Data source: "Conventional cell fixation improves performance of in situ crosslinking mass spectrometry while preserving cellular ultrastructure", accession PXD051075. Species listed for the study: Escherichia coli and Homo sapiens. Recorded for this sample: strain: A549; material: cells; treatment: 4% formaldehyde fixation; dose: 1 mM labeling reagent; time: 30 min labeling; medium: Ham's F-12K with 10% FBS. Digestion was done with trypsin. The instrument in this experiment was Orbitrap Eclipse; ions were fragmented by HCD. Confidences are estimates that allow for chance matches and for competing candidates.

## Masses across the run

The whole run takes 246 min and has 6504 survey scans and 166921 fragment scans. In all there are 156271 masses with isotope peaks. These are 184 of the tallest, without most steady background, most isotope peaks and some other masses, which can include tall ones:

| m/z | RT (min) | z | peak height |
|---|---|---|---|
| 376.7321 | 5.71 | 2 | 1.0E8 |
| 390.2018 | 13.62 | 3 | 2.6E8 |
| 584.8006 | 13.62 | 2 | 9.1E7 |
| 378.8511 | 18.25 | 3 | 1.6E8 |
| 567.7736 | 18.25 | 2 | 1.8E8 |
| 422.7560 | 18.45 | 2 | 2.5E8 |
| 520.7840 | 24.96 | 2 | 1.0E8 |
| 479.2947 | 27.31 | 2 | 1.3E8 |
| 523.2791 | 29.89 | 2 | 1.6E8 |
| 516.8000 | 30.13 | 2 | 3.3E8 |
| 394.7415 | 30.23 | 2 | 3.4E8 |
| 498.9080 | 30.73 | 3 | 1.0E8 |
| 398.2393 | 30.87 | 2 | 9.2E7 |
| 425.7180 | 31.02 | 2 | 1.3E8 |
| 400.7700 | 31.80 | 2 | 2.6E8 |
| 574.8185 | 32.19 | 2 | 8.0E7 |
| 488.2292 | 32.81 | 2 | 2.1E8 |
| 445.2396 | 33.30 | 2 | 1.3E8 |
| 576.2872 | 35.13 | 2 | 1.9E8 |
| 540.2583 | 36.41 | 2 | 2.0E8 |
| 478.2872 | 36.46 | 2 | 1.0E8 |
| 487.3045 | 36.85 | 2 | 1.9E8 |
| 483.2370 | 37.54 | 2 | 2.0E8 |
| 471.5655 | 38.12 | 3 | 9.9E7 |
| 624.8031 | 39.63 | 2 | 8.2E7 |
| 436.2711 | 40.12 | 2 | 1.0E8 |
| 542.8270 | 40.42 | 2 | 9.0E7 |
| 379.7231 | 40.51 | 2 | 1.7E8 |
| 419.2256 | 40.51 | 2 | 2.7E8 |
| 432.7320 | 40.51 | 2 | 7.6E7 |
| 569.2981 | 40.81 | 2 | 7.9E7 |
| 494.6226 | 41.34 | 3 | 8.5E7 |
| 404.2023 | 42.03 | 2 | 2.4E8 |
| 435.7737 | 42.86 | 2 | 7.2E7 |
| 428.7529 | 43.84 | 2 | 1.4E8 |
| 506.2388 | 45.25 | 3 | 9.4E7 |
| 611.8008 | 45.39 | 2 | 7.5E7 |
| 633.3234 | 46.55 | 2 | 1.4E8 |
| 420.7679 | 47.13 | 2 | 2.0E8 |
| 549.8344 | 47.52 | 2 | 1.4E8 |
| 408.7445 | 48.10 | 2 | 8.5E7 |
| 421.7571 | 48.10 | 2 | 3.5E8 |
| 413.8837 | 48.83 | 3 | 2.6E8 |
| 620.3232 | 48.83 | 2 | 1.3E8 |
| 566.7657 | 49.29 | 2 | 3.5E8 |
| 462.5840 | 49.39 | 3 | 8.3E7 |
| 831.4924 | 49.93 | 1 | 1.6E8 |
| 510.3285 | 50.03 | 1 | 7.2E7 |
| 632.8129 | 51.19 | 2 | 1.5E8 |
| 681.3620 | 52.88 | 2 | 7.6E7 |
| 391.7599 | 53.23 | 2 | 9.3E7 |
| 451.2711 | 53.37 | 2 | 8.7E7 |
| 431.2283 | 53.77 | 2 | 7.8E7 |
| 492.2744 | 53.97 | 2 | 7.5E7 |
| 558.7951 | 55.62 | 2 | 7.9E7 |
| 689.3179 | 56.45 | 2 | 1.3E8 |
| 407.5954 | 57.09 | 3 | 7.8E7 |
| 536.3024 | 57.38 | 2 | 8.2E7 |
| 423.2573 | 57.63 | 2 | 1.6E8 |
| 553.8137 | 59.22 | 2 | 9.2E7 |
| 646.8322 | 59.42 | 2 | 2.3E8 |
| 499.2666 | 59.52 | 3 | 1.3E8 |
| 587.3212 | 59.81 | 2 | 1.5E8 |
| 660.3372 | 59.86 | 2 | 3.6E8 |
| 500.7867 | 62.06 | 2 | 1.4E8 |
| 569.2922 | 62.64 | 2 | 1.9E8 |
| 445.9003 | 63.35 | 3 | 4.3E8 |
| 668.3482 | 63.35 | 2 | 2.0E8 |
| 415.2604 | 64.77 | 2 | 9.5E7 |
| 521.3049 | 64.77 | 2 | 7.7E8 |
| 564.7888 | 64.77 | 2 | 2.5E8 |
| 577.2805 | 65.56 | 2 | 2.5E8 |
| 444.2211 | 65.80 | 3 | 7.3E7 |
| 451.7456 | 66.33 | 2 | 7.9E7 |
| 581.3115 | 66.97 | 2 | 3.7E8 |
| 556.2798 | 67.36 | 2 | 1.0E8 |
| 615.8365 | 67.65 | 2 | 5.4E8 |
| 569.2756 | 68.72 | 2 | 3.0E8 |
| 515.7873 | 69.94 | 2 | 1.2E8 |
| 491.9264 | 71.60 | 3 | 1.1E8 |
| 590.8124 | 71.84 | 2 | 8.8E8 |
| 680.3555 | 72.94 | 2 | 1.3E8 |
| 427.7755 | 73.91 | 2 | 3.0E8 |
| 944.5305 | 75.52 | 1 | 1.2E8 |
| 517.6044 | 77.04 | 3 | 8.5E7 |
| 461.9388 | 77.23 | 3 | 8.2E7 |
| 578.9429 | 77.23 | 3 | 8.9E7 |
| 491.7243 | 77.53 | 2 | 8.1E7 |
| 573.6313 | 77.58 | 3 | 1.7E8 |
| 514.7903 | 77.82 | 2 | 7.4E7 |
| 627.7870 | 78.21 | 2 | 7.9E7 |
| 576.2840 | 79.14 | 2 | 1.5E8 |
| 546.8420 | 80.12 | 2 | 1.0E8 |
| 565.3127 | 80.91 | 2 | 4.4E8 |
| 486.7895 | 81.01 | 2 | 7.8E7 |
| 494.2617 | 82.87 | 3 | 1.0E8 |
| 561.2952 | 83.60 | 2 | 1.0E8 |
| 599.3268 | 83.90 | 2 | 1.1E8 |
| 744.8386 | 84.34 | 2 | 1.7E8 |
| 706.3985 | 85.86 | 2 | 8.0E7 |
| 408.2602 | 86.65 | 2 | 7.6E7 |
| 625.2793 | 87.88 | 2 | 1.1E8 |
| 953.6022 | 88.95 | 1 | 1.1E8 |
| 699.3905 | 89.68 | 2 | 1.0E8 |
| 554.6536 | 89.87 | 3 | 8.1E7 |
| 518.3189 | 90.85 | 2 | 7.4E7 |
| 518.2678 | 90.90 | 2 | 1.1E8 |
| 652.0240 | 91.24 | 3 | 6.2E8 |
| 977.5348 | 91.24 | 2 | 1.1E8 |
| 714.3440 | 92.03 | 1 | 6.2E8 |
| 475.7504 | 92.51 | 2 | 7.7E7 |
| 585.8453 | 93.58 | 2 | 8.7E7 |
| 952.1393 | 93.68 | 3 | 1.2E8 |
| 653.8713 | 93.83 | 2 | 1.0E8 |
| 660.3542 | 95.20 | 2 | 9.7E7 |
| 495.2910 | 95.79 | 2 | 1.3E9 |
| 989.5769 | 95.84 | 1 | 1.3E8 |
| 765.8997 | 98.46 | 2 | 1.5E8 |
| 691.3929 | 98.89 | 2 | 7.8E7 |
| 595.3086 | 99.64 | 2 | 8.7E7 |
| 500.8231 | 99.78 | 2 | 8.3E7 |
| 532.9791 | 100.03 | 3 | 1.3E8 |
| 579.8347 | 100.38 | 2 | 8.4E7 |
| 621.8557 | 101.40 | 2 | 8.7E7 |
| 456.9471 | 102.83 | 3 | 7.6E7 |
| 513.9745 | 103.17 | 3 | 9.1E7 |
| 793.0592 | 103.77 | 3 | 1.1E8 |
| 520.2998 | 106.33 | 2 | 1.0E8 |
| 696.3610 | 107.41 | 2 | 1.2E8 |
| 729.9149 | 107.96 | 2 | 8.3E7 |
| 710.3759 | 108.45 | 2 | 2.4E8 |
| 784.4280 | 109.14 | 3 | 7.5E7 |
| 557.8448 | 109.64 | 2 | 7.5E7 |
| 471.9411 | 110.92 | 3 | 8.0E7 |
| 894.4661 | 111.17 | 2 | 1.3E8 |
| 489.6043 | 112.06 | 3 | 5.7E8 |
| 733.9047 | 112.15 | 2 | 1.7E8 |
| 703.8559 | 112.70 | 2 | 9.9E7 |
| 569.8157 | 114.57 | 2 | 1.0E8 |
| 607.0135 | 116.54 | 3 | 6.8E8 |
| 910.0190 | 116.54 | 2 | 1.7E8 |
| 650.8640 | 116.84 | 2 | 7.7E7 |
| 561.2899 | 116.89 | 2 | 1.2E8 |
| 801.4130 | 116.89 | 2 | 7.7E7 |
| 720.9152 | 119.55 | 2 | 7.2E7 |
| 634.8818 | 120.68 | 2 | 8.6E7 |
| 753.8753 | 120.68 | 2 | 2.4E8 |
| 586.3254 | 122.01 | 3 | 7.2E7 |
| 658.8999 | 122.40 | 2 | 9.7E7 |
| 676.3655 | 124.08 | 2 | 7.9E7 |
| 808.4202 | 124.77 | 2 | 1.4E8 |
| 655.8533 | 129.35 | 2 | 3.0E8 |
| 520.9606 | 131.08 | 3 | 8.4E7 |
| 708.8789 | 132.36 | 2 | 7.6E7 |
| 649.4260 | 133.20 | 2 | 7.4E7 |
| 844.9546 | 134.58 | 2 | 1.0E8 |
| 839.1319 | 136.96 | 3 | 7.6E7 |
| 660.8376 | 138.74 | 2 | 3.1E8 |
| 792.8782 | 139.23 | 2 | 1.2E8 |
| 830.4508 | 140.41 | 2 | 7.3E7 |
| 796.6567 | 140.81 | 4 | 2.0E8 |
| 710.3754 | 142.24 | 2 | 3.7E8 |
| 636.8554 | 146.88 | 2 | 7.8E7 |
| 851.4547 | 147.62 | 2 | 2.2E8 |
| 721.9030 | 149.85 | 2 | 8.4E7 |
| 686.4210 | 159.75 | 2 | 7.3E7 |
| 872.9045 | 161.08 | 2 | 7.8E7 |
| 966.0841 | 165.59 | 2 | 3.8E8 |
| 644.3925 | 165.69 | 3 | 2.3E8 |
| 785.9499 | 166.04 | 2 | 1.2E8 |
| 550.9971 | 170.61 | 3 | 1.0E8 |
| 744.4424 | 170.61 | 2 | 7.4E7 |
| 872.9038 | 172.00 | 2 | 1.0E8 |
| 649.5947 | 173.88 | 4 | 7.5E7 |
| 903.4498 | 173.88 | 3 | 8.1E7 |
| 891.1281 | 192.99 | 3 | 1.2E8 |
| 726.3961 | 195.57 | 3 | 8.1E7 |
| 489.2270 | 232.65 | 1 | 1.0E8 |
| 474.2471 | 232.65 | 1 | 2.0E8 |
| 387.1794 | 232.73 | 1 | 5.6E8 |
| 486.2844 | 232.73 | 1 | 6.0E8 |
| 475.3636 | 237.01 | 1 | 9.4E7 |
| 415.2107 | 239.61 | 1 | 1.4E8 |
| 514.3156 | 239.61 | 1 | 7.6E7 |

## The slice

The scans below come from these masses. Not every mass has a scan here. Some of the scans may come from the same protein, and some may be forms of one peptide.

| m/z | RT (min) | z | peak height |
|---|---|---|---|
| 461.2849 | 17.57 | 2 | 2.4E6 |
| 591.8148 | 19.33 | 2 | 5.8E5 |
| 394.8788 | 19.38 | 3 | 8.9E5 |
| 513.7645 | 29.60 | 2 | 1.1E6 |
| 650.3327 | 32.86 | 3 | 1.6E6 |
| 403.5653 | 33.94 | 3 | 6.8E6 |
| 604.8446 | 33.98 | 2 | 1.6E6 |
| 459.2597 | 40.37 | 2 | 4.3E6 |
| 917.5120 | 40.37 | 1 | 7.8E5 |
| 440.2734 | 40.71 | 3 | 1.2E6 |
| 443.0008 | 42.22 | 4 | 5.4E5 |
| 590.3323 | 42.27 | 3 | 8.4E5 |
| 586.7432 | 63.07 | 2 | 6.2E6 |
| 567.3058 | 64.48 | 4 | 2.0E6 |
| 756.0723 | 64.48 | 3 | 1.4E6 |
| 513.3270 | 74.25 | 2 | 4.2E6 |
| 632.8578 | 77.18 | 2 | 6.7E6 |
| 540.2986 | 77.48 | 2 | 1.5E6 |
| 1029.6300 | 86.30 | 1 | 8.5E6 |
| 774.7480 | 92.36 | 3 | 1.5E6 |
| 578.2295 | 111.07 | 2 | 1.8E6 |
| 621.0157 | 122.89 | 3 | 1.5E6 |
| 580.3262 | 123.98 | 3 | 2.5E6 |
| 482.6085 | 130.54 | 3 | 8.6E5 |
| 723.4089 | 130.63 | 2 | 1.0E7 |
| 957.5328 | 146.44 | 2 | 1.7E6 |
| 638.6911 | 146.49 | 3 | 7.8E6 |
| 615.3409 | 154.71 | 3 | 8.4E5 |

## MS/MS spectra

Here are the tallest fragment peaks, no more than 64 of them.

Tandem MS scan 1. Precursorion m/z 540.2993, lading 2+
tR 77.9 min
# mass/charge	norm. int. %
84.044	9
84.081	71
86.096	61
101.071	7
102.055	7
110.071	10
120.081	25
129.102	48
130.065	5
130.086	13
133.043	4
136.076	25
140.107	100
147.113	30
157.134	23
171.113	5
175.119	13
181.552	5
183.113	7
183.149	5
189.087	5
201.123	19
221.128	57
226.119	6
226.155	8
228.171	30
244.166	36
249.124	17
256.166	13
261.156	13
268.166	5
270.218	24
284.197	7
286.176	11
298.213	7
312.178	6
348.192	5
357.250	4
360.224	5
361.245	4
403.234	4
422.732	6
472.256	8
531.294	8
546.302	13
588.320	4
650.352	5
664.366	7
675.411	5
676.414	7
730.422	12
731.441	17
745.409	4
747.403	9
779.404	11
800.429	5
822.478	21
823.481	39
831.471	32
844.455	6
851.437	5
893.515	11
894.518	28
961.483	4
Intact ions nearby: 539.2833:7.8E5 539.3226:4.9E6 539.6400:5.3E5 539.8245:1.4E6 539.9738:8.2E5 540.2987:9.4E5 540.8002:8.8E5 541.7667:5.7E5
Suggested sequence: TFTK[Propionyl]WVNK - very likely
Source protein: Plectin (PLEC, Q15149) (or a close relative)
Annotation: 84.081 is imm(K-NH3), 120.081 is imm(F), 129.102 is y1-H2O, 130.086 is y1-NH3, 147.113 is y1, 221.128 is a2, 249.124 is b2, 261.156 is y2, 360.224 is y3, 472.256 is int TK[Propionyl]W, 531.294 is p-H2O++, 546.302 is y4, 730.422 is y5, 831.471 is y6

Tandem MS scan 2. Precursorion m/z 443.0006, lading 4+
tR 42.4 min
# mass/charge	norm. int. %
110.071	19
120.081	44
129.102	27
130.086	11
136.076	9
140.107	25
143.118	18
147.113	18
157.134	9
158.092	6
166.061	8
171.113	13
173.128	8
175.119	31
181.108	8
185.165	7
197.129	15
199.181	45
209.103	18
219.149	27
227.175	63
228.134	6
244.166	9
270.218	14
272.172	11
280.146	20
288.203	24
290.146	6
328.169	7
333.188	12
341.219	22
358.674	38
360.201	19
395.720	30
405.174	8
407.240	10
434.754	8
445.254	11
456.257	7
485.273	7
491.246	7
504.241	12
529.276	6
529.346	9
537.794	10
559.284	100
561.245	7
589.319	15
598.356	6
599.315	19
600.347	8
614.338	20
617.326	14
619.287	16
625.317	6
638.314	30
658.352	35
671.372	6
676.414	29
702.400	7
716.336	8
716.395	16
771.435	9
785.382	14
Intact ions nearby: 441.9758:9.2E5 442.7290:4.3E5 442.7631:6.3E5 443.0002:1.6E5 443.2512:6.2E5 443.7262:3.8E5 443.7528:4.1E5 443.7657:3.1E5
Suggested sequence: RTPHVQAVQGPLGSPPK - near certain
Source protein: Plectin (PLEC, Q15149)
Annotation: 110.071 is imm(H), 129.102 is y1-H2O, 130.086 is y1-NH3, 147.113 is y1, 171.113 is y3++, 244.166 is y2, 341.219 is y3, 360.201 is b6++, 395.720 is b7++, 445.254 is b8++, 485.273 is y5, 529.276 is b10-NH3++, 537.794 is b10++, 598.356 is y6, 671.372 is b13++

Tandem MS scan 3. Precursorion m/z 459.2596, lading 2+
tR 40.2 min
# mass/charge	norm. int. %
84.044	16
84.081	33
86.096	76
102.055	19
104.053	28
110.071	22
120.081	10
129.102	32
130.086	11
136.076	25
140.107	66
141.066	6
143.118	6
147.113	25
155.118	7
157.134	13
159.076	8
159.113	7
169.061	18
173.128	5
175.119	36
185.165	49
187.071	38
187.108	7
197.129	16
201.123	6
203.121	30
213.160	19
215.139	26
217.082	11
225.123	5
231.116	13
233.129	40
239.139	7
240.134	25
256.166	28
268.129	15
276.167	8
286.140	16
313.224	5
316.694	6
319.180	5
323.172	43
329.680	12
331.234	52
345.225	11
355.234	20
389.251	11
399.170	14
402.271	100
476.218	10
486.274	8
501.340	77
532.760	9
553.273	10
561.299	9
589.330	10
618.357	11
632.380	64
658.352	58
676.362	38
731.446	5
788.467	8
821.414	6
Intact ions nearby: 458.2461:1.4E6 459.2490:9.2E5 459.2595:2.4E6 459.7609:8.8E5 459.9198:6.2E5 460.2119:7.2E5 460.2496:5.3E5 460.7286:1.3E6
Suggested sequence: EGVMVAK[Propionyl]K - very likely
Source protein: Plectin (PLEC, Q15149) (or a close relative)
Annotation: 84.044 is imm(E-H2O), 84.081 is imm(K-NH3), 102.055 is a1, 104.053 is imm(M), 129.102 is y1-H2O, 130.086 is y1-NH3, 147.113 is y1, 159.076 is a2, 169.061 is b2-H2O, 187.071 is b2, 268.129 is b3-H2O, 286.140 is b3, 313.224 is y2-H2O, 316.694 is y5++, 331.234 is y2, 355.234 is int VAK[Propionyl], 399.170 is b4-H2O, 402.271 is y3, 486.274 is int MVAK[Propionyl], 501.340 is y4, 632.380 is y5, 731.446 is y6, 788.467 is y7

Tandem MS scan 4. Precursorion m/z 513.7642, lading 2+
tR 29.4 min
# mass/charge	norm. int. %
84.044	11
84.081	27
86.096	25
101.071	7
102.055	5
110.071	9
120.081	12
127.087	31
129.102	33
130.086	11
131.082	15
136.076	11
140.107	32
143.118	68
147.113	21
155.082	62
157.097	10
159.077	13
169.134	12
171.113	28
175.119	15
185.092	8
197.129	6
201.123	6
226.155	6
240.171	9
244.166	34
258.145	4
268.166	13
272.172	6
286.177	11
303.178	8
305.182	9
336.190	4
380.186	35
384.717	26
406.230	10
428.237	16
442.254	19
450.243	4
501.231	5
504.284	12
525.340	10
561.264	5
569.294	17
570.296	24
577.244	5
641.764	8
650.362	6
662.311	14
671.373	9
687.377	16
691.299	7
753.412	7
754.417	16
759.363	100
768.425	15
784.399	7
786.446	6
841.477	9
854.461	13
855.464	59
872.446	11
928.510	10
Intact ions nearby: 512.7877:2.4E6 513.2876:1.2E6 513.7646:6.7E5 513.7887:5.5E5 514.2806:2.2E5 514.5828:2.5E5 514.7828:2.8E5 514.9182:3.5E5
Suggested sequence: GPLPTEEQR - near certain
Source protein: Plectin (PLEC, Q15149)
Annotation: 84.044 is imm(E-H2O), 86.096 is imm(L/I), 101.071 is imm(Q), 102.055 is imm(E), 127.087 is a2, 155.082 is b2, 175.119 is y1, 240.171 is a3, 268.166 is b3, 303.178 is y2, 380.186 is y6++, 561.264 is y4, 662.311 is y5, 759.363 is y6, 872.446 is y7

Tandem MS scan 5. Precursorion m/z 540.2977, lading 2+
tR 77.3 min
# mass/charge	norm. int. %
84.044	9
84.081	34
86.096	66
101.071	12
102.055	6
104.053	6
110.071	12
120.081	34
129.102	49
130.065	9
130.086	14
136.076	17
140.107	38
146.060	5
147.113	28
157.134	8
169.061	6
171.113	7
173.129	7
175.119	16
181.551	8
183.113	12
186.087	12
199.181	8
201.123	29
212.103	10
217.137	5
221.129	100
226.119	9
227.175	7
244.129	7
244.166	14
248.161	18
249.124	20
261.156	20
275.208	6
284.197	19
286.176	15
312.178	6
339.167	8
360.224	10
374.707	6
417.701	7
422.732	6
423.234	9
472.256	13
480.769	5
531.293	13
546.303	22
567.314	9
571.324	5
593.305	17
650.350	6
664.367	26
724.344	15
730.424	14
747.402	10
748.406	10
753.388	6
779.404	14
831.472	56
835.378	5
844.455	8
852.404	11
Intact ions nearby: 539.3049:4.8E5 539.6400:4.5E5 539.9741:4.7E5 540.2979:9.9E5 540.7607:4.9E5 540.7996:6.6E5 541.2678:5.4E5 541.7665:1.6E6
Same precursor as scan 1. Recurring here: scan 1's b2, y1, y2, y3, y4, y5 and y6.
Suggested sequence: TFTK[Propionyl]WVNK - very likely
Source protein: Plectin (PLEC, Q15149) (or a close relative)
Annotation: 84.081 is imm(K-NH3), 120.081 is imm(F), 129.102 is y1-H2O, 130.086 is y1-NH3, 147.113 is y1, 221.129 is a2, 244.129 is y2-NH3, 249.124 is b2, 261.156 is y2, 360.224 is y3, 472.256 is int TK[Propionyl]W, 480.769 is y7-H2O++, 531.293 is p-H2O++, 546.303 is y4, 571.324 is int TK[Propionyl]WV, 730.424 is y5, 831.472 is y6

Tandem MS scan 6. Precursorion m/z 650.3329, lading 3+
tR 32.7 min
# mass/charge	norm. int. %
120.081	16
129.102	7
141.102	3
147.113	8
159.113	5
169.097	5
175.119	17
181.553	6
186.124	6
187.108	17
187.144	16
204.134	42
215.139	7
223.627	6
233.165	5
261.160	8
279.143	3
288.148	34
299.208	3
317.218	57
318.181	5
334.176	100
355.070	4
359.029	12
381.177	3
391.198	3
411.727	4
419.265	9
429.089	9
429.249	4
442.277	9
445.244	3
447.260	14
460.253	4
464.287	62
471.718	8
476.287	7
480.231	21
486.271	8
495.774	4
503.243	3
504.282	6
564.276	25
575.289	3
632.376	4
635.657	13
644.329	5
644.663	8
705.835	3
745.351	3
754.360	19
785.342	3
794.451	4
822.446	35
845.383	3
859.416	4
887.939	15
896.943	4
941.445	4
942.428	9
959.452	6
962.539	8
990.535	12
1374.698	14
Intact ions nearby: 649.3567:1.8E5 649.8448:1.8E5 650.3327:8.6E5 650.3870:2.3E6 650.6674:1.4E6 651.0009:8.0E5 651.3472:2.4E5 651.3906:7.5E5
Suggested sequence: TLARPGPEPAPATDERDR - near certain
Source protein: Plectin (PLEC, Q15149)
Annotation: 175.119 is y1, 187.144 is a2, 215.139 is b2, 223.627 is y3++, 261.160 is b5-H2O++, 279.143 is y4-H2O++, 288.148 is y4++, 381.177 is int PGPE, 411.727 is b8++, 442.277 is b4, 460.253 is b9++, 471.718 is y8-NH3++, 480.231 is y8++, 495.774 is b10++, 564.276 is y10++, 575.289 is y4, 644.329 is p-H2O+++, 644.663 is p-NH3+++, 705.835 is y13++, 745.351 is y14-H2O++, 754.360 is y14++, 794.451 is a8, 822.446 is b8, 845.383 is y7-NH3, 859.416 is y16-NH3++, 887.939 is b17++, 941.445 is y8-H2O, 942.428 is y8-NH3, 959.452 is y8, 962.539 is a10, 990.535 is b10, 1374.698 is b14

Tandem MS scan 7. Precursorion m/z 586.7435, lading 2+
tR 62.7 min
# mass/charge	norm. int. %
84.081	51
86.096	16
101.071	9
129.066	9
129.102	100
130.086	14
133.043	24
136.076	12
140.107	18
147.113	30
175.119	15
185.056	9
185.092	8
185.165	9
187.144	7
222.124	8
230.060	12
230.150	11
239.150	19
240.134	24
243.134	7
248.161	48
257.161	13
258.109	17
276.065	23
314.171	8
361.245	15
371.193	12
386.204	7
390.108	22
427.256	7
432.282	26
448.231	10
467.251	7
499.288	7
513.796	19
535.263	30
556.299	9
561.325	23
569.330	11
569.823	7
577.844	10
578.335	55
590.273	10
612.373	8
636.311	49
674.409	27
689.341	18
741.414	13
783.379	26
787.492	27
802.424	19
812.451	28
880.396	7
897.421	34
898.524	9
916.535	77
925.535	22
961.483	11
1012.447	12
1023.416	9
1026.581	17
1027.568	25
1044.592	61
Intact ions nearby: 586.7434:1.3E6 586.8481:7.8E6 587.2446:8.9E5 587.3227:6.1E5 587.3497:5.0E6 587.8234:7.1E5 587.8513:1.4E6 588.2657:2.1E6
Suggested sequence: C[Carbamidomethyl]DNFTSSWR - near certain
Source protein: Plectin (PLEC, Q15149)
Annotation: 133.043 is a1, 175.119 is y1, 276.065 is b2, 390.108 is b3, 448.231 is y3, 535.263 is y4, 636.311 is y5, 783.379 is y6, 880.396 is y7-NH3, 897.421 is y7, 1012.447 is y8
Apparently also in the isolation window: KQELLEALTK (2+, m/z 586.85): 147.113 is y1, 248.161 is y2, 257.161 is b2, 361.245 is y3, 386.204 is b3, 432.282 is y4, 499.288 is b4, 561.325 is y5, 612.373 is b5, 674.409 is y6, 741.414 is b6, 787.492 is y7, 812.451 is b7, 916.535 is y8, 925.535 is b8, 1026.581 is b9, 1044.592 is y9

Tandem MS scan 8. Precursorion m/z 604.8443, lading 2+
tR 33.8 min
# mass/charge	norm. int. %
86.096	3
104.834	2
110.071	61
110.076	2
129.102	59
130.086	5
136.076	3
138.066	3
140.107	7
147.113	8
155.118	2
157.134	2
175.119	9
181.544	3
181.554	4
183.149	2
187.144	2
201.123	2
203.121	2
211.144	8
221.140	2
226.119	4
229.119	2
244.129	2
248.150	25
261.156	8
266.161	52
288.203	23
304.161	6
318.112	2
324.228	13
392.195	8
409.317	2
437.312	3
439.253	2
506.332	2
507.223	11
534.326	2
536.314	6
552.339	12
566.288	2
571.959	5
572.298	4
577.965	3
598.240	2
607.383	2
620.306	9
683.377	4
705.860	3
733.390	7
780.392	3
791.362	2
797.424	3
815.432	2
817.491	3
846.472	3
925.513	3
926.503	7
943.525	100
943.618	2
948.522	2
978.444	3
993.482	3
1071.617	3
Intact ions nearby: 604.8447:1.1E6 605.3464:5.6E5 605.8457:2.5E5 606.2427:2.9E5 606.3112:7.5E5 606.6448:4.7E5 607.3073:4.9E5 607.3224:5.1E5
Suggested sequence: HKPLLIDMNK - near certain
Source protein: Plectin (PLEC, Q15149)
Annotation: 86.096 is imm(L/I), 110.071 is imm(H), 129.102 is y1-H2O, 130.086 is y1-NH3, 147.113 is y1, 183.149 is int PL-CO, 201.123 is int ID-CO, 211.144 is int PL, 229.119 is int ID, 244.129 is y2-NH3, 248.150 is b2-H2O, 261.156 is y2, 266.161 is b2, 324.228 is int PLL, 392.195 is y3, 437.312 is int PLLI, 507.223 is y4, 536.314 is y9++, 552.339 is int PLLID, 620.306 is y5, 683.377 is int PLLIDM, 733.390 is y6, 817.491 is b7, 846.472 is y7, 925.513 is y8-H2O, 926.503 is y8-NH3, 943.525 is y8, 1071.617 is y9

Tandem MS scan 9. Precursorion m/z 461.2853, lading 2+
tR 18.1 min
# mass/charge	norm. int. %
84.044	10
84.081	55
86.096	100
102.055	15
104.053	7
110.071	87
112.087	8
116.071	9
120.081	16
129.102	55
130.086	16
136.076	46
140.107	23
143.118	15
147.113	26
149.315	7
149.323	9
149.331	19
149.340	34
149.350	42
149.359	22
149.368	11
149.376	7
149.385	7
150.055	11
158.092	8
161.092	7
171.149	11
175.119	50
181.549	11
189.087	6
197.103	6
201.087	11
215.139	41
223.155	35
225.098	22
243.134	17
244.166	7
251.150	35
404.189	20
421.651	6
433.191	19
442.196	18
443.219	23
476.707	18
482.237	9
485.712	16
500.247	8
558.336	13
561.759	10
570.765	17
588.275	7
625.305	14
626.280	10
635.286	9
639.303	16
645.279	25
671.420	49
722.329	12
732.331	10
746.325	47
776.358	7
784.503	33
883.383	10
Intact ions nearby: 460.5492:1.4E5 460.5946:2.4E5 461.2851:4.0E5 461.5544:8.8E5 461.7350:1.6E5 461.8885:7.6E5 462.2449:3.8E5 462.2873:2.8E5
Suggested sequence: HLIK[Propionyl]AQR - very likely
Source protein: Plectin (PLEC, Q15149)
Annotation: 84.044 is imm(Q-NH3), 86.096 is imm(L/I), 110.071 is imm(H), 112.087 is imm(R-NH3), 158.092 is y1-NH3, 175.119 is y1, 223.155 is a2, 251.150 is b2, 558.336 is y4, 671.420 is y5, 784.503 is y6

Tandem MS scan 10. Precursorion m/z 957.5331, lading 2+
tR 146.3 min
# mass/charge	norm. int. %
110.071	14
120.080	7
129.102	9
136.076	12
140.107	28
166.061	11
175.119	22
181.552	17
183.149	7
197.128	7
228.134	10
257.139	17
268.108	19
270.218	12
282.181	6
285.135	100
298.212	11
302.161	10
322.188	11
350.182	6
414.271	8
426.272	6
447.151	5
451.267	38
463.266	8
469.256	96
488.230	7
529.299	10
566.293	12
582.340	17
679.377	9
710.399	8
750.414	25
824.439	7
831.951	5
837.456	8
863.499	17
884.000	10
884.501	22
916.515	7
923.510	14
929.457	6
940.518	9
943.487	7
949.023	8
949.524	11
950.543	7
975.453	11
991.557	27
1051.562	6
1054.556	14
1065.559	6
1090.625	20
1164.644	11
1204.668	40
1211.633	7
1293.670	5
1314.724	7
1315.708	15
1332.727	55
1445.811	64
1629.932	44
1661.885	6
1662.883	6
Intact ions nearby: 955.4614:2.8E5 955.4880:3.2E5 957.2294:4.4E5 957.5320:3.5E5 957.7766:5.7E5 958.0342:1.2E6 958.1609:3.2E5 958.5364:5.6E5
Suggested sequence: FHK[Propionyl]LQNVQIALDYLR - very likely
Source protein: Plectin (PLEC, Q15149)
Annotation: 110.071 is imm(H), 120.080 is imm(F), 136.076 is imm(Y), 175.119 is y1, 228.134 is int VQ, 257.139 is a2, 270.218 is int K[Propionyl]L-CO, 285.135 is b2, 298.212 is int K[Propionyl]L, 322.188 is int HK[Propionyl], 426.272 is int K[Propionyl]LQ, 451.267 is y3, 469.256 is b3, 566.293 is y4, 582.340 is b4, 679.377 is y5, 710.399 is b5, 750.414 is y6, 824.439 is b6, 863.499 is y7, 884.000 is y14++, 923.510 is b7, 949.023 is p-NH3++, 949.524 is p-NH3++ 13C, 991.557 is y8, 1051.562 is b8, 1090.625 is y9, 1164.644 is b9, 1204.668 is y10, 1314.724 is y11-H2O, 1315.708 is y11-NH3, 1332.727 is y11, 1445.811 is y12, 1629.932 is y13

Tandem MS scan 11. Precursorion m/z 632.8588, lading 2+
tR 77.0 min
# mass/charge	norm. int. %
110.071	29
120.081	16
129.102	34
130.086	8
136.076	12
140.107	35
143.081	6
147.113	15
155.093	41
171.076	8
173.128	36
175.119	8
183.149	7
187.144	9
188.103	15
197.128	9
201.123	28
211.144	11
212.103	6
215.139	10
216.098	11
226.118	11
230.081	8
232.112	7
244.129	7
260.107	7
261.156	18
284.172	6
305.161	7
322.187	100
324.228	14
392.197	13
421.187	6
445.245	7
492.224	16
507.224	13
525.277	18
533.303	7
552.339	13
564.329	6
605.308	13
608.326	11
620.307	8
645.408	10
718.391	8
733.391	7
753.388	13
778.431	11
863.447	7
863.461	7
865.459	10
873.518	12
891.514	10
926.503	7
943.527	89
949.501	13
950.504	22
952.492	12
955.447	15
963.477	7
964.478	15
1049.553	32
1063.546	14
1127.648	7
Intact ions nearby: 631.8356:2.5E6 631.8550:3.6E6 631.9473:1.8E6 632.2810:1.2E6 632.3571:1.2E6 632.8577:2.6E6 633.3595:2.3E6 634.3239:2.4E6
Against scan 8, this peptide measures about 56.03 Da heavier. Recurring here: scan 8's y1, y2, y3, y4, y5, y6 and y8. Shifted by that mass, divided by the ion's charge: that scan's b2 to 322.187, b7 to 873.518, y9 to 1127.648, y9++ to 564.329.
Suggested sequence: HK[Propionyl]PLLIDMNK - very likely
Source protein: Plectin (PLEC, Q15149)
Annotation: 110.071 is imm(H), 129.102 is y1-H2O, 130.086 is y1-NH3, 147.113 is y1, 244.129 is y2-NH3, 261.156 is y2, 305.161 is b2-NH3, 322.187 is b2, 324.228 is int PLL, 392.197 is y3, 507.224 is y4, 552.339 is int PLLID, 564.329 is y9++, 620.307 is y5, 645.408 is b5, 733.391 is y6, 873.518 is b7, 926.503 is y8-NH3, 943.527 is y8, 1127.648 is y9

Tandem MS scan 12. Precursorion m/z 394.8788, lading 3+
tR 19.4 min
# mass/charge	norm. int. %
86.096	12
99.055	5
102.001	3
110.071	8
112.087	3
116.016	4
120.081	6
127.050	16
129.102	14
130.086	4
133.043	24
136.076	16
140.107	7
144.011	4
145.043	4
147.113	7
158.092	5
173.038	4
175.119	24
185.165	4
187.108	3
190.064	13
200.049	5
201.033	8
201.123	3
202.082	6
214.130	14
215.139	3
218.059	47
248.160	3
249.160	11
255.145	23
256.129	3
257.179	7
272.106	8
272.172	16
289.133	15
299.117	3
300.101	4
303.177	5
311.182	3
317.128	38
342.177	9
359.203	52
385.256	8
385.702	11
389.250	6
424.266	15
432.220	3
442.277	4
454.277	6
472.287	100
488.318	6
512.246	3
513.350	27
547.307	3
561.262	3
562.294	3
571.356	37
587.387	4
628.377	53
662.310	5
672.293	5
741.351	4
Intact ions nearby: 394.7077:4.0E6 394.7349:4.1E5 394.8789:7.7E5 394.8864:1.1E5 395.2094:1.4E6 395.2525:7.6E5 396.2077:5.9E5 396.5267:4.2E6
Relative to scan 4, the neutral mass is about 156.10 Da heavier. The peaks in common include scan 4's y1, y2, y4 and y5. Shifted by that mass: that scan's b2 to 311.182 (b3 here), b3 to 424.266 (b4 here).
Suggested sequence: RGPLPTEEQR - very likely
Source protein: Plectin (PLEC, Q15149)
Annotation: 86.096 is imm(L/I), 99.055 is b2-NH3++, 112.087 is imm(R-NH3), 158.092 is y1-NH3, 175.119 is y1, 214.130 is b2, 303.177 is y2, 311.182 is b3, 424.266 is b4, 432.220 is y3, 561.262 is y4, 662.310 is y5, 741.351 is y6-H2O

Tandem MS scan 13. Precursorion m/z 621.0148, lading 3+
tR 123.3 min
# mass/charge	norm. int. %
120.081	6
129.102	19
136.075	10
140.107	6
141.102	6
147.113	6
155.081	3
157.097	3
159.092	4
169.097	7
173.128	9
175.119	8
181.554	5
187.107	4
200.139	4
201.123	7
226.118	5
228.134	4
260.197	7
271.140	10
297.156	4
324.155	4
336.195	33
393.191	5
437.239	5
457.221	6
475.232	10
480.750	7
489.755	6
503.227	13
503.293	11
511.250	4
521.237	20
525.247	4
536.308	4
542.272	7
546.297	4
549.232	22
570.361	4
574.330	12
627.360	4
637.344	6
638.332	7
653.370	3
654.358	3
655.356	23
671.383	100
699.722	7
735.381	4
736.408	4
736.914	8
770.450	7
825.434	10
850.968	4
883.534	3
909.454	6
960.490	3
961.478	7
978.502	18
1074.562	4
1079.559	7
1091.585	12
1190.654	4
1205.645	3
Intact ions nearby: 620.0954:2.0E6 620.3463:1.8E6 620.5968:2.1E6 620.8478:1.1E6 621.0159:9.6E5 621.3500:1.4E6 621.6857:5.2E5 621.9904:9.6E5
Suggested sequence: QYLHLPPEIVPASLQR - near certain
Source protein: Plectin (PLEC, Q15149)
Annotation: 136.075 is imm(Y), 141.102 is int PA-CO, 169.097 is int PA, 173.128 is int SL-CO, 175.119 is y1, 201.123 is int SL, 324.155 is int PPE, 336.195 is y6++, 437.239 is int LPPE, 480.750 is b8-H2O++, 489.755 is b8++, 503.293 is y4, 525.247 is b4-NH3, 536.308 is int PPEIV, 542.272 is b4, 546.297 is b9++, 574.330 is y5, 627.360 is a5, 637.344 is b5-H2O, 638.332 is b5-NH3, 653.370 is y6-H2O, 654.358 is y6-NH3, 655.356 is b5, 671.383 is y6, 735.381 is b6-NH3, 770.450 is y7, 883.534 is y8, 960.490 is b8-H2O, 961.478 is b8-NH3, 978.502 is b8, 1074.562 is b9-NH3, 1091.585 is b9, 1190.654 is b10

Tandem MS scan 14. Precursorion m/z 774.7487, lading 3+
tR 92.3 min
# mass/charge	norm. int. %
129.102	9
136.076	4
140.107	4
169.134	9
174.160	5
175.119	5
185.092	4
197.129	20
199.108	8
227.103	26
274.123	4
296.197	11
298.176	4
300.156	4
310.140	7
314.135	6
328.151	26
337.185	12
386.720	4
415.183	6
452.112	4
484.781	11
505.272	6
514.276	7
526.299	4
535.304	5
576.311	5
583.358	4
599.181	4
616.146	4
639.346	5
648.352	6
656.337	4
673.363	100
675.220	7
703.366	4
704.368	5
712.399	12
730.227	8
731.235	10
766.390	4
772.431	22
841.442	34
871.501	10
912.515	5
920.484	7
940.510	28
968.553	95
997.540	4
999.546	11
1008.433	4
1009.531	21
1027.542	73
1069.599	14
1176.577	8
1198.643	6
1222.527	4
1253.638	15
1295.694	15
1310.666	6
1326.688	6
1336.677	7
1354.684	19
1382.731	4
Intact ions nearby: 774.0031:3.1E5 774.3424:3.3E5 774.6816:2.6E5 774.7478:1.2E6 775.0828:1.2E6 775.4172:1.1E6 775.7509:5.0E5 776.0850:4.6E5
Suggested sequence: RK[Propionyl]ELEEVSPETPVVPATTQR - very likely
Source protein: Plectin (PLEC, Q15149)
Annotation: 169.134 is int PV-CO, 175.119 is y1, 185.092 is int SP, 197.129 is int PV, 199.108 is int TP, 227.103 is int PE, 296.197 is int PVV, 298.176 is int TPV, 310.140 is int PET-H2O, 314.135 is int SPE, 328.151 is int PET, 337.185 is y6++, 386.720 is y7++, 415.183 is int SPET, 484.781 is y9++, 505.272 is y4, 514.276 is b8++, 526.299 is y10-H2O++, 535.304 is y10++, 576.311 is y5, 583.358 is b4, 639.346 is y12-H2O++, 648.352 is y12++, 656.337 is y6-NH3, 673.363 is y6, 712.399 is b5, 772.431 is y7, 841.442 is b6, 871.501 is y8, 912.515 is a7, 940.510 is b7, 968.553 is y9, 999.546 is a8, 1009.531 is b8-H2O, 1027.542 is b8, 1069.599 is y10, 1198.643 is y11, 1253.638 is b10, 1295.694 is y12, 1326.688 is a11, 1336.677 is b11-H2O, 1354.684 is b11, 1382.731 is y13

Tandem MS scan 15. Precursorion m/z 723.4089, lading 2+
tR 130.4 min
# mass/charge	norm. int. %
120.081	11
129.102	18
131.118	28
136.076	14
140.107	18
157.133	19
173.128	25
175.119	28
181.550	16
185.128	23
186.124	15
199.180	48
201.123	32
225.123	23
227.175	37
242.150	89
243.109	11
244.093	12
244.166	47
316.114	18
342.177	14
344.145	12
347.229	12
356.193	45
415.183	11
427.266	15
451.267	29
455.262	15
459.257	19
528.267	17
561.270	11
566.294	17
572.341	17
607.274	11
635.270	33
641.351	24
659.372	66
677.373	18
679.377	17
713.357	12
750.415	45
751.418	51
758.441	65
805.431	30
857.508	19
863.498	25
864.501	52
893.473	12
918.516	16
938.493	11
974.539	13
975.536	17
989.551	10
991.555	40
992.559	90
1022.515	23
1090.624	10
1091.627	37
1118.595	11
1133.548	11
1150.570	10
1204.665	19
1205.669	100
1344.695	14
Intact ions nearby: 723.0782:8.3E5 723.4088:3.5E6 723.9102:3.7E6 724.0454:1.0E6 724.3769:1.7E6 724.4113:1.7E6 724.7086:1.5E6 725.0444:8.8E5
Compared with scan 10, the neutral mass is about 468.25 Da lighter. Recurring here: scan 10's y3, y4, y5, y6, y7, y8, y9 and y10. Moved by the same mass: scan 10's b5 to 242.150 (b2 here), b6 to 356.193 (b3 here), b7 to 455.262 (b4 here).
Suggested sequence: LQNVQIALDYLR - near certain
Source protein: Plectin (PLEC, Q15149)
Annotation: 136.076 is imm(Y), 175.119 is y1, 225.123 is b2-NH3, 242.150 is b2, 342.177 is int QNV, 356.193 is b3, 427.266 is a4, 451.267 is y3, 455.262 is b4, 566.294 is y4, 679.377 is y5, 750.415 is y6, 863.498 is y7, 974.539 is y8-NH3, 991.555 is y8, 1090.624 is y9, 1204.665 is y10

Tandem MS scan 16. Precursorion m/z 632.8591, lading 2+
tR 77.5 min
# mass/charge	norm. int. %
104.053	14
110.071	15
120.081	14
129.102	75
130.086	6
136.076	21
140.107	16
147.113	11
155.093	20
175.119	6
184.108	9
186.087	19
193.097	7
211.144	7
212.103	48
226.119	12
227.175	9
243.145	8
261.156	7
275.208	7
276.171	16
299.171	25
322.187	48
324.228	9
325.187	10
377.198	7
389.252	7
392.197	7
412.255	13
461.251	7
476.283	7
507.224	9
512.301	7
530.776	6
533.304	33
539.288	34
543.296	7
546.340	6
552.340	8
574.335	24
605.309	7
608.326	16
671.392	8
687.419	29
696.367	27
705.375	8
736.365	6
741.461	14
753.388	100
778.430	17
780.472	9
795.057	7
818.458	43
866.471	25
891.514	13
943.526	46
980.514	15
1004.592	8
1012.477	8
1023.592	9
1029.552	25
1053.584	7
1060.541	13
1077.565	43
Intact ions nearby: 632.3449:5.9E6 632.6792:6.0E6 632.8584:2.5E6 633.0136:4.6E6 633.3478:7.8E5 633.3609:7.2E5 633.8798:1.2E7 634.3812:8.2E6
Same precursor as scan 11. Shared peaks include that scan's b2, y1, y2, y3, y4 and y8.
Suggested sequence: HK[Propionyl]PLLIDMNK - very likely
Source protein: Plectin (PLEC, Q15149)
Annotation: 104.053 is imm(M), 110.071 is imm(H), 129.102 is y1-H2O, 130.086 is y1-NH3, 147.113 is y1, 243.145 is y2-H2O, 261.156 is y2, 322.187 is b2, 392.197 is y3, 507.224 is y4, 741.461 is b6-NH3, 943.526 is y8

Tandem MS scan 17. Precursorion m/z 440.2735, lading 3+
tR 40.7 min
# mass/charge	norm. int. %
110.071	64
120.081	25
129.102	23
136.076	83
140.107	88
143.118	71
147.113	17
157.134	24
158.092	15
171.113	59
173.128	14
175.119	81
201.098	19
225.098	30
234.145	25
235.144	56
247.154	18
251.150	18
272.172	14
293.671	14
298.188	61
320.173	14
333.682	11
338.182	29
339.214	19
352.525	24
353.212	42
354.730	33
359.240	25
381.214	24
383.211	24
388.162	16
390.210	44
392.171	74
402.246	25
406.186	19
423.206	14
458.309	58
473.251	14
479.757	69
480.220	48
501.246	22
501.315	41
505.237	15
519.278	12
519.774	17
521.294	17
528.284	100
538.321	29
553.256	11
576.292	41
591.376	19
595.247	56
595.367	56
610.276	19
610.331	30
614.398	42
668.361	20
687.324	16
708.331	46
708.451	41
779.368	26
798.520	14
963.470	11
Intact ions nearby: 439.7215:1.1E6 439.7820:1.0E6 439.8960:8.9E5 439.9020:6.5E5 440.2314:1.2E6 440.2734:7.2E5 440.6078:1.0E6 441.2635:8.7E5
Suggested sequence: HRQVK[Propionyl]LVNIR - very likely
Source protein: Plectin (PLEC, Q15149)
Annotation: 110.071 is imm(H), 158.092 is y1-NH3, 175.119 is y1, 353.212 is b5++, 402.246 is y3, 501.315 is y4, 521.294 is b4, 591.376 is y9++, 614.398 is y5, 798.520 is y6

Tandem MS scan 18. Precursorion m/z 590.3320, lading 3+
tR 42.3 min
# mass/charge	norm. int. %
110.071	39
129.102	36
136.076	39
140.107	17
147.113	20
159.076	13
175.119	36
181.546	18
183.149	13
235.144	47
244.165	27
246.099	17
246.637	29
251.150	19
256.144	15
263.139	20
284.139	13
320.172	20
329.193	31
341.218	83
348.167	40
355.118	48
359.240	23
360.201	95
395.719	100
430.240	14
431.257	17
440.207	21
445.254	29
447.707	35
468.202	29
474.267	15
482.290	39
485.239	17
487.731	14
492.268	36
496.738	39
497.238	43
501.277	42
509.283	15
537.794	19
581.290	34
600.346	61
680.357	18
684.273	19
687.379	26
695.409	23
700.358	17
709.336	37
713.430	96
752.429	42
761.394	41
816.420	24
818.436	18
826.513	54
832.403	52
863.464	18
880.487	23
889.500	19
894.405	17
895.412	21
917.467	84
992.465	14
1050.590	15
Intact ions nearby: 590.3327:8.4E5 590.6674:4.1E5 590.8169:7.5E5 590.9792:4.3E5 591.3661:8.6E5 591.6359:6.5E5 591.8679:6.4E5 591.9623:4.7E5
Same neutral mass as scan 2, in a different charge state and at about the same time. Shared peaks include scan 2's b6++, b7++, b8++, b10++, y1, y2 and y3.
Suggested sequence: RTPHVQAVQGPLGSPPK - near certain
Source protein: Plectin (PLEC, Q15149)
Annotation: 110.071 is imm(H), 129.102 is y1-H2O, 147.113 is y1, 244.165 is y2, 246.637 is b4++, 341.218 is y3, 360.201 is b6++, 395.719 is b7++, 445.254 is b8++, 492.268 is b4, 509.283 is b9++, 537.794 is b10++, 695.409 is y7, 752.429 is y8, 863.464 is y9-NH3, 880.487 is y9, 889.500 is b8, 1050.590 is y11
Apparently also in the isolation window: GC[Carbamidomethyl]HLLVATPGR (2+, m/z 590.82): 175.119 is y1, 329.193 is y3, 355.118 is b3, 430.240 is y4, 468.202 is b4, 501.277 is y5, 581.290 is b5, 600.346 is y6, 680.357 is b6, 713.430 is y7, 826.513 is y8

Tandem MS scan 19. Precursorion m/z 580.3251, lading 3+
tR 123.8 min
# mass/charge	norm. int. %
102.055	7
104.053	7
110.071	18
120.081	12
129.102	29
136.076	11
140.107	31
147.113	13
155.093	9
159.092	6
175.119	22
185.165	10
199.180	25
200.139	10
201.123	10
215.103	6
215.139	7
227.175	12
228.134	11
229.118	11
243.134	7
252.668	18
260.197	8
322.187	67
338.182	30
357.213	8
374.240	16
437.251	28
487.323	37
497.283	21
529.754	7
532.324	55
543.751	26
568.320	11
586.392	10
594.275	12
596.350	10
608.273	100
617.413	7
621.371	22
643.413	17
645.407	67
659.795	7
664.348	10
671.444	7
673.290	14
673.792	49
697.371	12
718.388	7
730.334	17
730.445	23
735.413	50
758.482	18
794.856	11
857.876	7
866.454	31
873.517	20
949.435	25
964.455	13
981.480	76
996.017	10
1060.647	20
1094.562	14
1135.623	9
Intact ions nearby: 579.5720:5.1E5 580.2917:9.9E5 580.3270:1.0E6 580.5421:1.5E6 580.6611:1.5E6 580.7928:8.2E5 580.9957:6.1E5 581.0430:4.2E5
Compared with scan 16, this peptide measures about 474.25 Da heavier. Recurring here: that scan's b2. Shifted by that mass: scan 16's y1 to 621.371 (y4 here), y2 to 735.413 (y5 here), y3 to 866.454 (y6 here), y4 to 981.480 (y7 here).
Suggested sequence: HK[Propionyl]PLLIDMNK[Propionyl]VYR - very likely
Source protein: Plectin (PLEC, Q15149)
Annotation: 104.053 is imm(M), 110.071 is imm(H), 136.076 is imm(Y), 175.119 is y1, 199.180 is int LL-CO, 201.123 is int ID-CO, 227.175 is int LL, 229.118 is int ID, 322.187 is b2, 338.182 is y2, 437.251 is y3, 532.324 is b4, 617.413 is a5, 621.371 is y4, 645.407 is b5, 718.388 is y5-NH3, 735.413 is y5, 866.454 is y6, 873.517 is b7, 964.455 is y7-NH3, 981.480 is y7, 1094.562 is y8

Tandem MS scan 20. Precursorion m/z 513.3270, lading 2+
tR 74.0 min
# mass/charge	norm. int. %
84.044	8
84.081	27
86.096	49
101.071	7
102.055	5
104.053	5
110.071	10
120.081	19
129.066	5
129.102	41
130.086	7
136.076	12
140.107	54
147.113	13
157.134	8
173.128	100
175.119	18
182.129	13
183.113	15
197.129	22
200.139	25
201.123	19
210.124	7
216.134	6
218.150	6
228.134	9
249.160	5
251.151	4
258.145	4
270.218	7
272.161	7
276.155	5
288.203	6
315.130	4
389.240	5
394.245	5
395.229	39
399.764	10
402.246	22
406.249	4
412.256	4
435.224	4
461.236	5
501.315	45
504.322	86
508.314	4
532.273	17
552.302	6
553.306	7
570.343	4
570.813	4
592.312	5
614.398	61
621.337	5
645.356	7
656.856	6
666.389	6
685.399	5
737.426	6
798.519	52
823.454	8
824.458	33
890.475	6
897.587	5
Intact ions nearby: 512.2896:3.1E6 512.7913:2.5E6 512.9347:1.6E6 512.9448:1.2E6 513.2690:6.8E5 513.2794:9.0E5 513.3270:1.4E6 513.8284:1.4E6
Relative to scan 17, the neutral mass is about 293.16 Da lighter. Shared peaks include that scan's y1, y3, y4, y5 and y6. Shifted by that mass: scan 17's b4 to 228.134 (b2 here).
Suggested sequence: QVK[Propionyl]LVNIR - very likely
Source protein: Plectin (PLEC, Q15149) (or a close relative)
Annotation: 84.044 is imm(Q-NH3), 86.096 is imm(L/I), 101.071 is a1, 175.119 is y1, 200.139 is a2, 210.124 is b2-H2O, 228.134 is b2, 288.203 is y2, 394.245 is b3-H2O, 395.229 is b3-NH3, 399.764 is y6++, 402.246 is y3, 412.256 is b3, 501.315 is y4, 504.322 is p-H2O++, 508.314 is b4-NH3, 614.398 is y5, 798.519 is y6, 897.587 is y7

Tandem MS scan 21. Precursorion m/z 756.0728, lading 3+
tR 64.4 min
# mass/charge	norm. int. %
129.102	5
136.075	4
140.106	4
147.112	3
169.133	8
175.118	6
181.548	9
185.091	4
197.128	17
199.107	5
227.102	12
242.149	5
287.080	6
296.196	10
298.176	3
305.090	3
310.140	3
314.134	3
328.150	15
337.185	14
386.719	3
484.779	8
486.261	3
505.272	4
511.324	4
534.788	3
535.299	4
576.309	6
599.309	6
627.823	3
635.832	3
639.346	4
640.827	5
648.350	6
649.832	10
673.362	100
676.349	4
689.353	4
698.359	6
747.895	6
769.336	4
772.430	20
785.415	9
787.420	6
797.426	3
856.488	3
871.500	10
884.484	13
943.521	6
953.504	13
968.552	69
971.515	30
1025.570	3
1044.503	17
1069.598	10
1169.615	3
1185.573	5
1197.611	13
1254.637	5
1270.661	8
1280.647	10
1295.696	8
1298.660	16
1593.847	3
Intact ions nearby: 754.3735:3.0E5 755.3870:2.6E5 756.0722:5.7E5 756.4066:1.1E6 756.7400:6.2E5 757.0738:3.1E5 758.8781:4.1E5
Compared with scan 14, the neutral mass is about 56.03 Da lighter. The peaks in common include that scan's y7++, y8, y9, y9++, y10, y10++, y12 and y12++. Shifted by that mass, divided by the ion's charge: that scan's b6 to 785.415, b7 to 884.484, b8 to 971.515, b8++ to 486.261, b10 to 1197.611.
Suggested sequence: RKELEEVSPETPVVPATTQR - near certain
Source protein: Plectin (PLEC, Q15149)
Annotation: 169.133 is int PV-CO, 175.118 is y1, 185.091 is int SP, 197.128 is int PV, 199.107 is int TP, 227.102 is int PE, 296.196 is int PVV, 298.176 is int TPV, 310.140 is int PET-H2O, 314.134 is int SPE, 328.150 is int PET, 337.185 is y6++, 386.719 is y7++, 484.779 is y9++, 486.261 is b8++, 505.272 is y4, 534.788 is b9++, 535.299 is y10++, 576.309 is y5, 599.309 is b10++, 639.346 is b5-NH3, 640.827 is b11-H2O++, 648.350 is y12++, 649.832 is b11++, 673.362 is y6, 689.353 is b12-H2O++, 698.359 is b12++, 747.895 is b13++, 772.430 is y7, 785.415 is b6, 797.426 is b14++, 856.488 is a7, 871.500 is y8, 884.484 is b7, 943.521 is a8, 953.504 is b8-H2O, 968.552 is y9, 971.515 is b8, 1069.598 is y10, 1169.615 is a10, 1197.611 is b10, 1270.661 is a11, 1280.647 is b11-H2O, 1295.696 is y12, 1298.660 is b11, 1593.847 is b14

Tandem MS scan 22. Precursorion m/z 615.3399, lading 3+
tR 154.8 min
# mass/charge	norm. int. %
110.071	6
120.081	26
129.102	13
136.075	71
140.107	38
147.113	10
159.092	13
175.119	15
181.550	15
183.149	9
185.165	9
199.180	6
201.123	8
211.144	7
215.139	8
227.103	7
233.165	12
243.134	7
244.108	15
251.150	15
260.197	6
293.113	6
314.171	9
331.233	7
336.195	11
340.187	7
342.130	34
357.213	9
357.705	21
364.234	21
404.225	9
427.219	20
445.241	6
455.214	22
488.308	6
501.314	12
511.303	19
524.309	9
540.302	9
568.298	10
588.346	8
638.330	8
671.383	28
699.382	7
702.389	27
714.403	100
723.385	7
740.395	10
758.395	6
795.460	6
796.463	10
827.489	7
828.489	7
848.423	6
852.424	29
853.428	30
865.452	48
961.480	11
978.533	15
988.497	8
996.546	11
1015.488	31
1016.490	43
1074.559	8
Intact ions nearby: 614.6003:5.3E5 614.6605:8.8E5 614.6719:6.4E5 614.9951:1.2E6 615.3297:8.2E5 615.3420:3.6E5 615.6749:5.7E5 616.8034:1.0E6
Relative to scan 13, this peptide measures about 17.02 Da lighter. The peaks in common include that scan's y1, y6 and y6++. Shifted by that mass: scan 13's b5 to 638.330, b8 to 961.480, b9 to 1074.559.
Suggested sequence: [Gln->pyro-Glu]-QYLHLPPEIVPASLQR - very likely
Source protein: Plectin (PLEC, Q15149)
Annotation: 110.071 is imm(H), 136.075 is imm(Y), 175.119 is y1, 336.195 is y6++, 638.330 is b5, 671.383 is y6, 961.480 is b8, 1074.559 is b9
Apparently also in the isolation window: LHLFPDEYIPEDILK (3+, m/z 614.66): 147.113 is y1, 251.150 is b2, 260.197 is y2, 364.234 is b3, 488.308 is y4, 511.303 is b4, 714.403 is y6, 723.385 is b6, 827.489 is y7, 852.424 is b7, 1015.488 is b8

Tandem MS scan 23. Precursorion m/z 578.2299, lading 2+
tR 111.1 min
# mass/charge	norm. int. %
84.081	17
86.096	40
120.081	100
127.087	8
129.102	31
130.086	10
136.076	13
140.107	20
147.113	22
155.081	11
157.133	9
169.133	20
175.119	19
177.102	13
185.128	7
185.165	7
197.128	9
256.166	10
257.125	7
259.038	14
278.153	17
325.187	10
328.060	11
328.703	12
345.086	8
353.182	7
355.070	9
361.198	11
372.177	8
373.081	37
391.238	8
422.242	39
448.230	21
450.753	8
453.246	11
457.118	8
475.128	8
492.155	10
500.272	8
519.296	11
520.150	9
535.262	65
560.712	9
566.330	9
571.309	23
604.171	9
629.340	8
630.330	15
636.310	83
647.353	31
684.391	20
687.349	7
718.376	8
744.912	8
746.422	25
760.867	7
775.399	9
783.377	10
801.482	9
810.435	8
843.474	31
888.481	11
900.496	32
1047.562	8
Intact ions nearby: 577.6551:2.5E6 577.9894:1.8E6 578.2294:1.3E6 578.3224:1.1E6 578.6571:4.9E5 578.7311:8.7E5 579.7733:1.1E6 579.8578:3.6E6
Against scan 7, this peptide measures about 17.03 Da lighter. Shared peaks include scan 7's y1, y3, y4, y5 and y6. Moved by the same mass: scan 7's b2 to 259.038, b3 to 373.081.
Suggested sequence: C[Pyro-carbamidomethyl]DNFTSSWR - likely
Source protein: Plectin (PLEC, Q15149), if the peptide is right
Annotation: 120.081 is imm(F), 175.119 is y1, 259.038 is b2, 345.086 is a3, 355.070 is b3-H2O, 361.198 is y2, 373.081 is b3, 448.230 is y3, 492.155 is a4, 520.150 is b4, 535.262 is y4, 604.171 is b5-NH3, 636.310 is y5, 783.377 is y6

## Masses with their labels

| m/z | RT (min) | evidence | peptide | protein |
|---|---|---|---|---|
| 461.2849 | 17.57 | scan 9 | HLIK[Propionyl]AQR | PLEC |
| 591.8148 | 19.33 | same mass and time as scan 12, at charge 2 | RGPLPTEEQR | PLEC |
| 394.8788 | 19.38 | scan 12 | RGPLPTEEQR | PLEC |
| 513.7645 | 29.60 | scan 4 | GPLPTEEQR | PLEC |
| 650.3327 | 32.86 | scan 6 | TLARPGPEPAPATDERDR | PLEC |
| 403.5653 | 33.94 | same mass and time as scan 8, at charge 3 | HKPLLIDMNK | PLEC |
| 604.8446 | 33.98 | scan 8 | HKPLLIDMNK | PLEC |
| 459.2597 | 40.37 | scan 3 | EGVMVAK[Propionyl]K | PLEC (or a close relative) |
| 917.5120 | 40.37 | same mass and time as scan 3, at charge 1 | EGVMVAK[Propionyl]K | PLEC (or a close relative) |
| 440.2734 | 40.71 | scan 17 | HRQVK[Propionyl]LVNIR | PLEC |
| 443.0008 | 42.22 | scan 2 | RTPHVQAVQGPLGSPPK | PLEC |
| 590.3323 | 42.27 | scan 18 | RTPHVQAVQGPLGSPPK | PLEC |
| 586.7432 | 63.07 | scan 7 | C[Carbamidomethyl]DNFTSSWR | PLEC |
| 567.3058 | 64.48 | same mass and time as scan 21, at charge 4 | RKELEEVSPETPVVPATTQR | PLEC |
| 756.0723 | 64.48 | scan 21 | RKELEEVSPETPVVPATTQR | PLEC |
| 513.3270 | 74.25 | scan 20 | QVK[Propionyl]LVNIR | PLEC (or a close relative) |
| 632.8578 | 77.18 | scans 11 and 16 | HK[Propionyl]PLLIDMNK | PLEC |
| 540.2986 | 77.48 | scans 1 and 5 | TFTK[Propionyl]WVNK | PLEC (or a close relative) |
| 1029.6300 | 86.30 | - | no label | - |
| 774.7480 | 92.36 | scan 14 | RK[Propionyl]ELEEVSPETPVVPATTQR | PLEC |
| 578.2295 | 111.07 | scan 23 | C[Pyro-carbamidomethyl]DNFTSSWR (uncertain) | PLEC, if the peptide is right |
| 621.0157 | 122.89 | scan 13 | QYLHLPPEIVPASLQR | PLEC |
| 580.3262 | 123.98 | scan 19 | HK[Propionyl]PLLIDMNK[Propionyl]VYR | PLEC |
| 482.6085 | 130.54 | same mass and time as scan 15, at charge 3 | LQNVQIALDYLR | PLEC |
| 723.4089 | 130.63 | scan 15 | LQNVQIALDYLR | PLEC |
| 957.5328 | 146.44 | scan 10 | FHK[Propionyl]LQNVQIALDYLR | PLEC |
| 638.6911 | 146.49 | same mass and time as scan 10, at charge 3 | FHK[Propionyl]LQNVQIALDYLR | PLEC |
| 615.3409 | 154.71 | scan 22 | [Gln->pyro-Glu]-QYLHLPPEIVPASLQR | PLEC |

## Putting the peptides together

- Scans 1, 2, 3, 4, 5, 6, 7, 8, 9, 10, 11, 12, 13, 14, 15, 16, 17, 18, 19, 20, 21 and 22: 16 peptides of Plectin (PLEC, Q15149). These scans cover residues 22-29, 84-99, 112-138, 142-179, 184-198, 234-258, 317-325 and 337-349 of its 4684 residues. 3 of the peptides could also come from a close relative. Scan 23 may belong here too.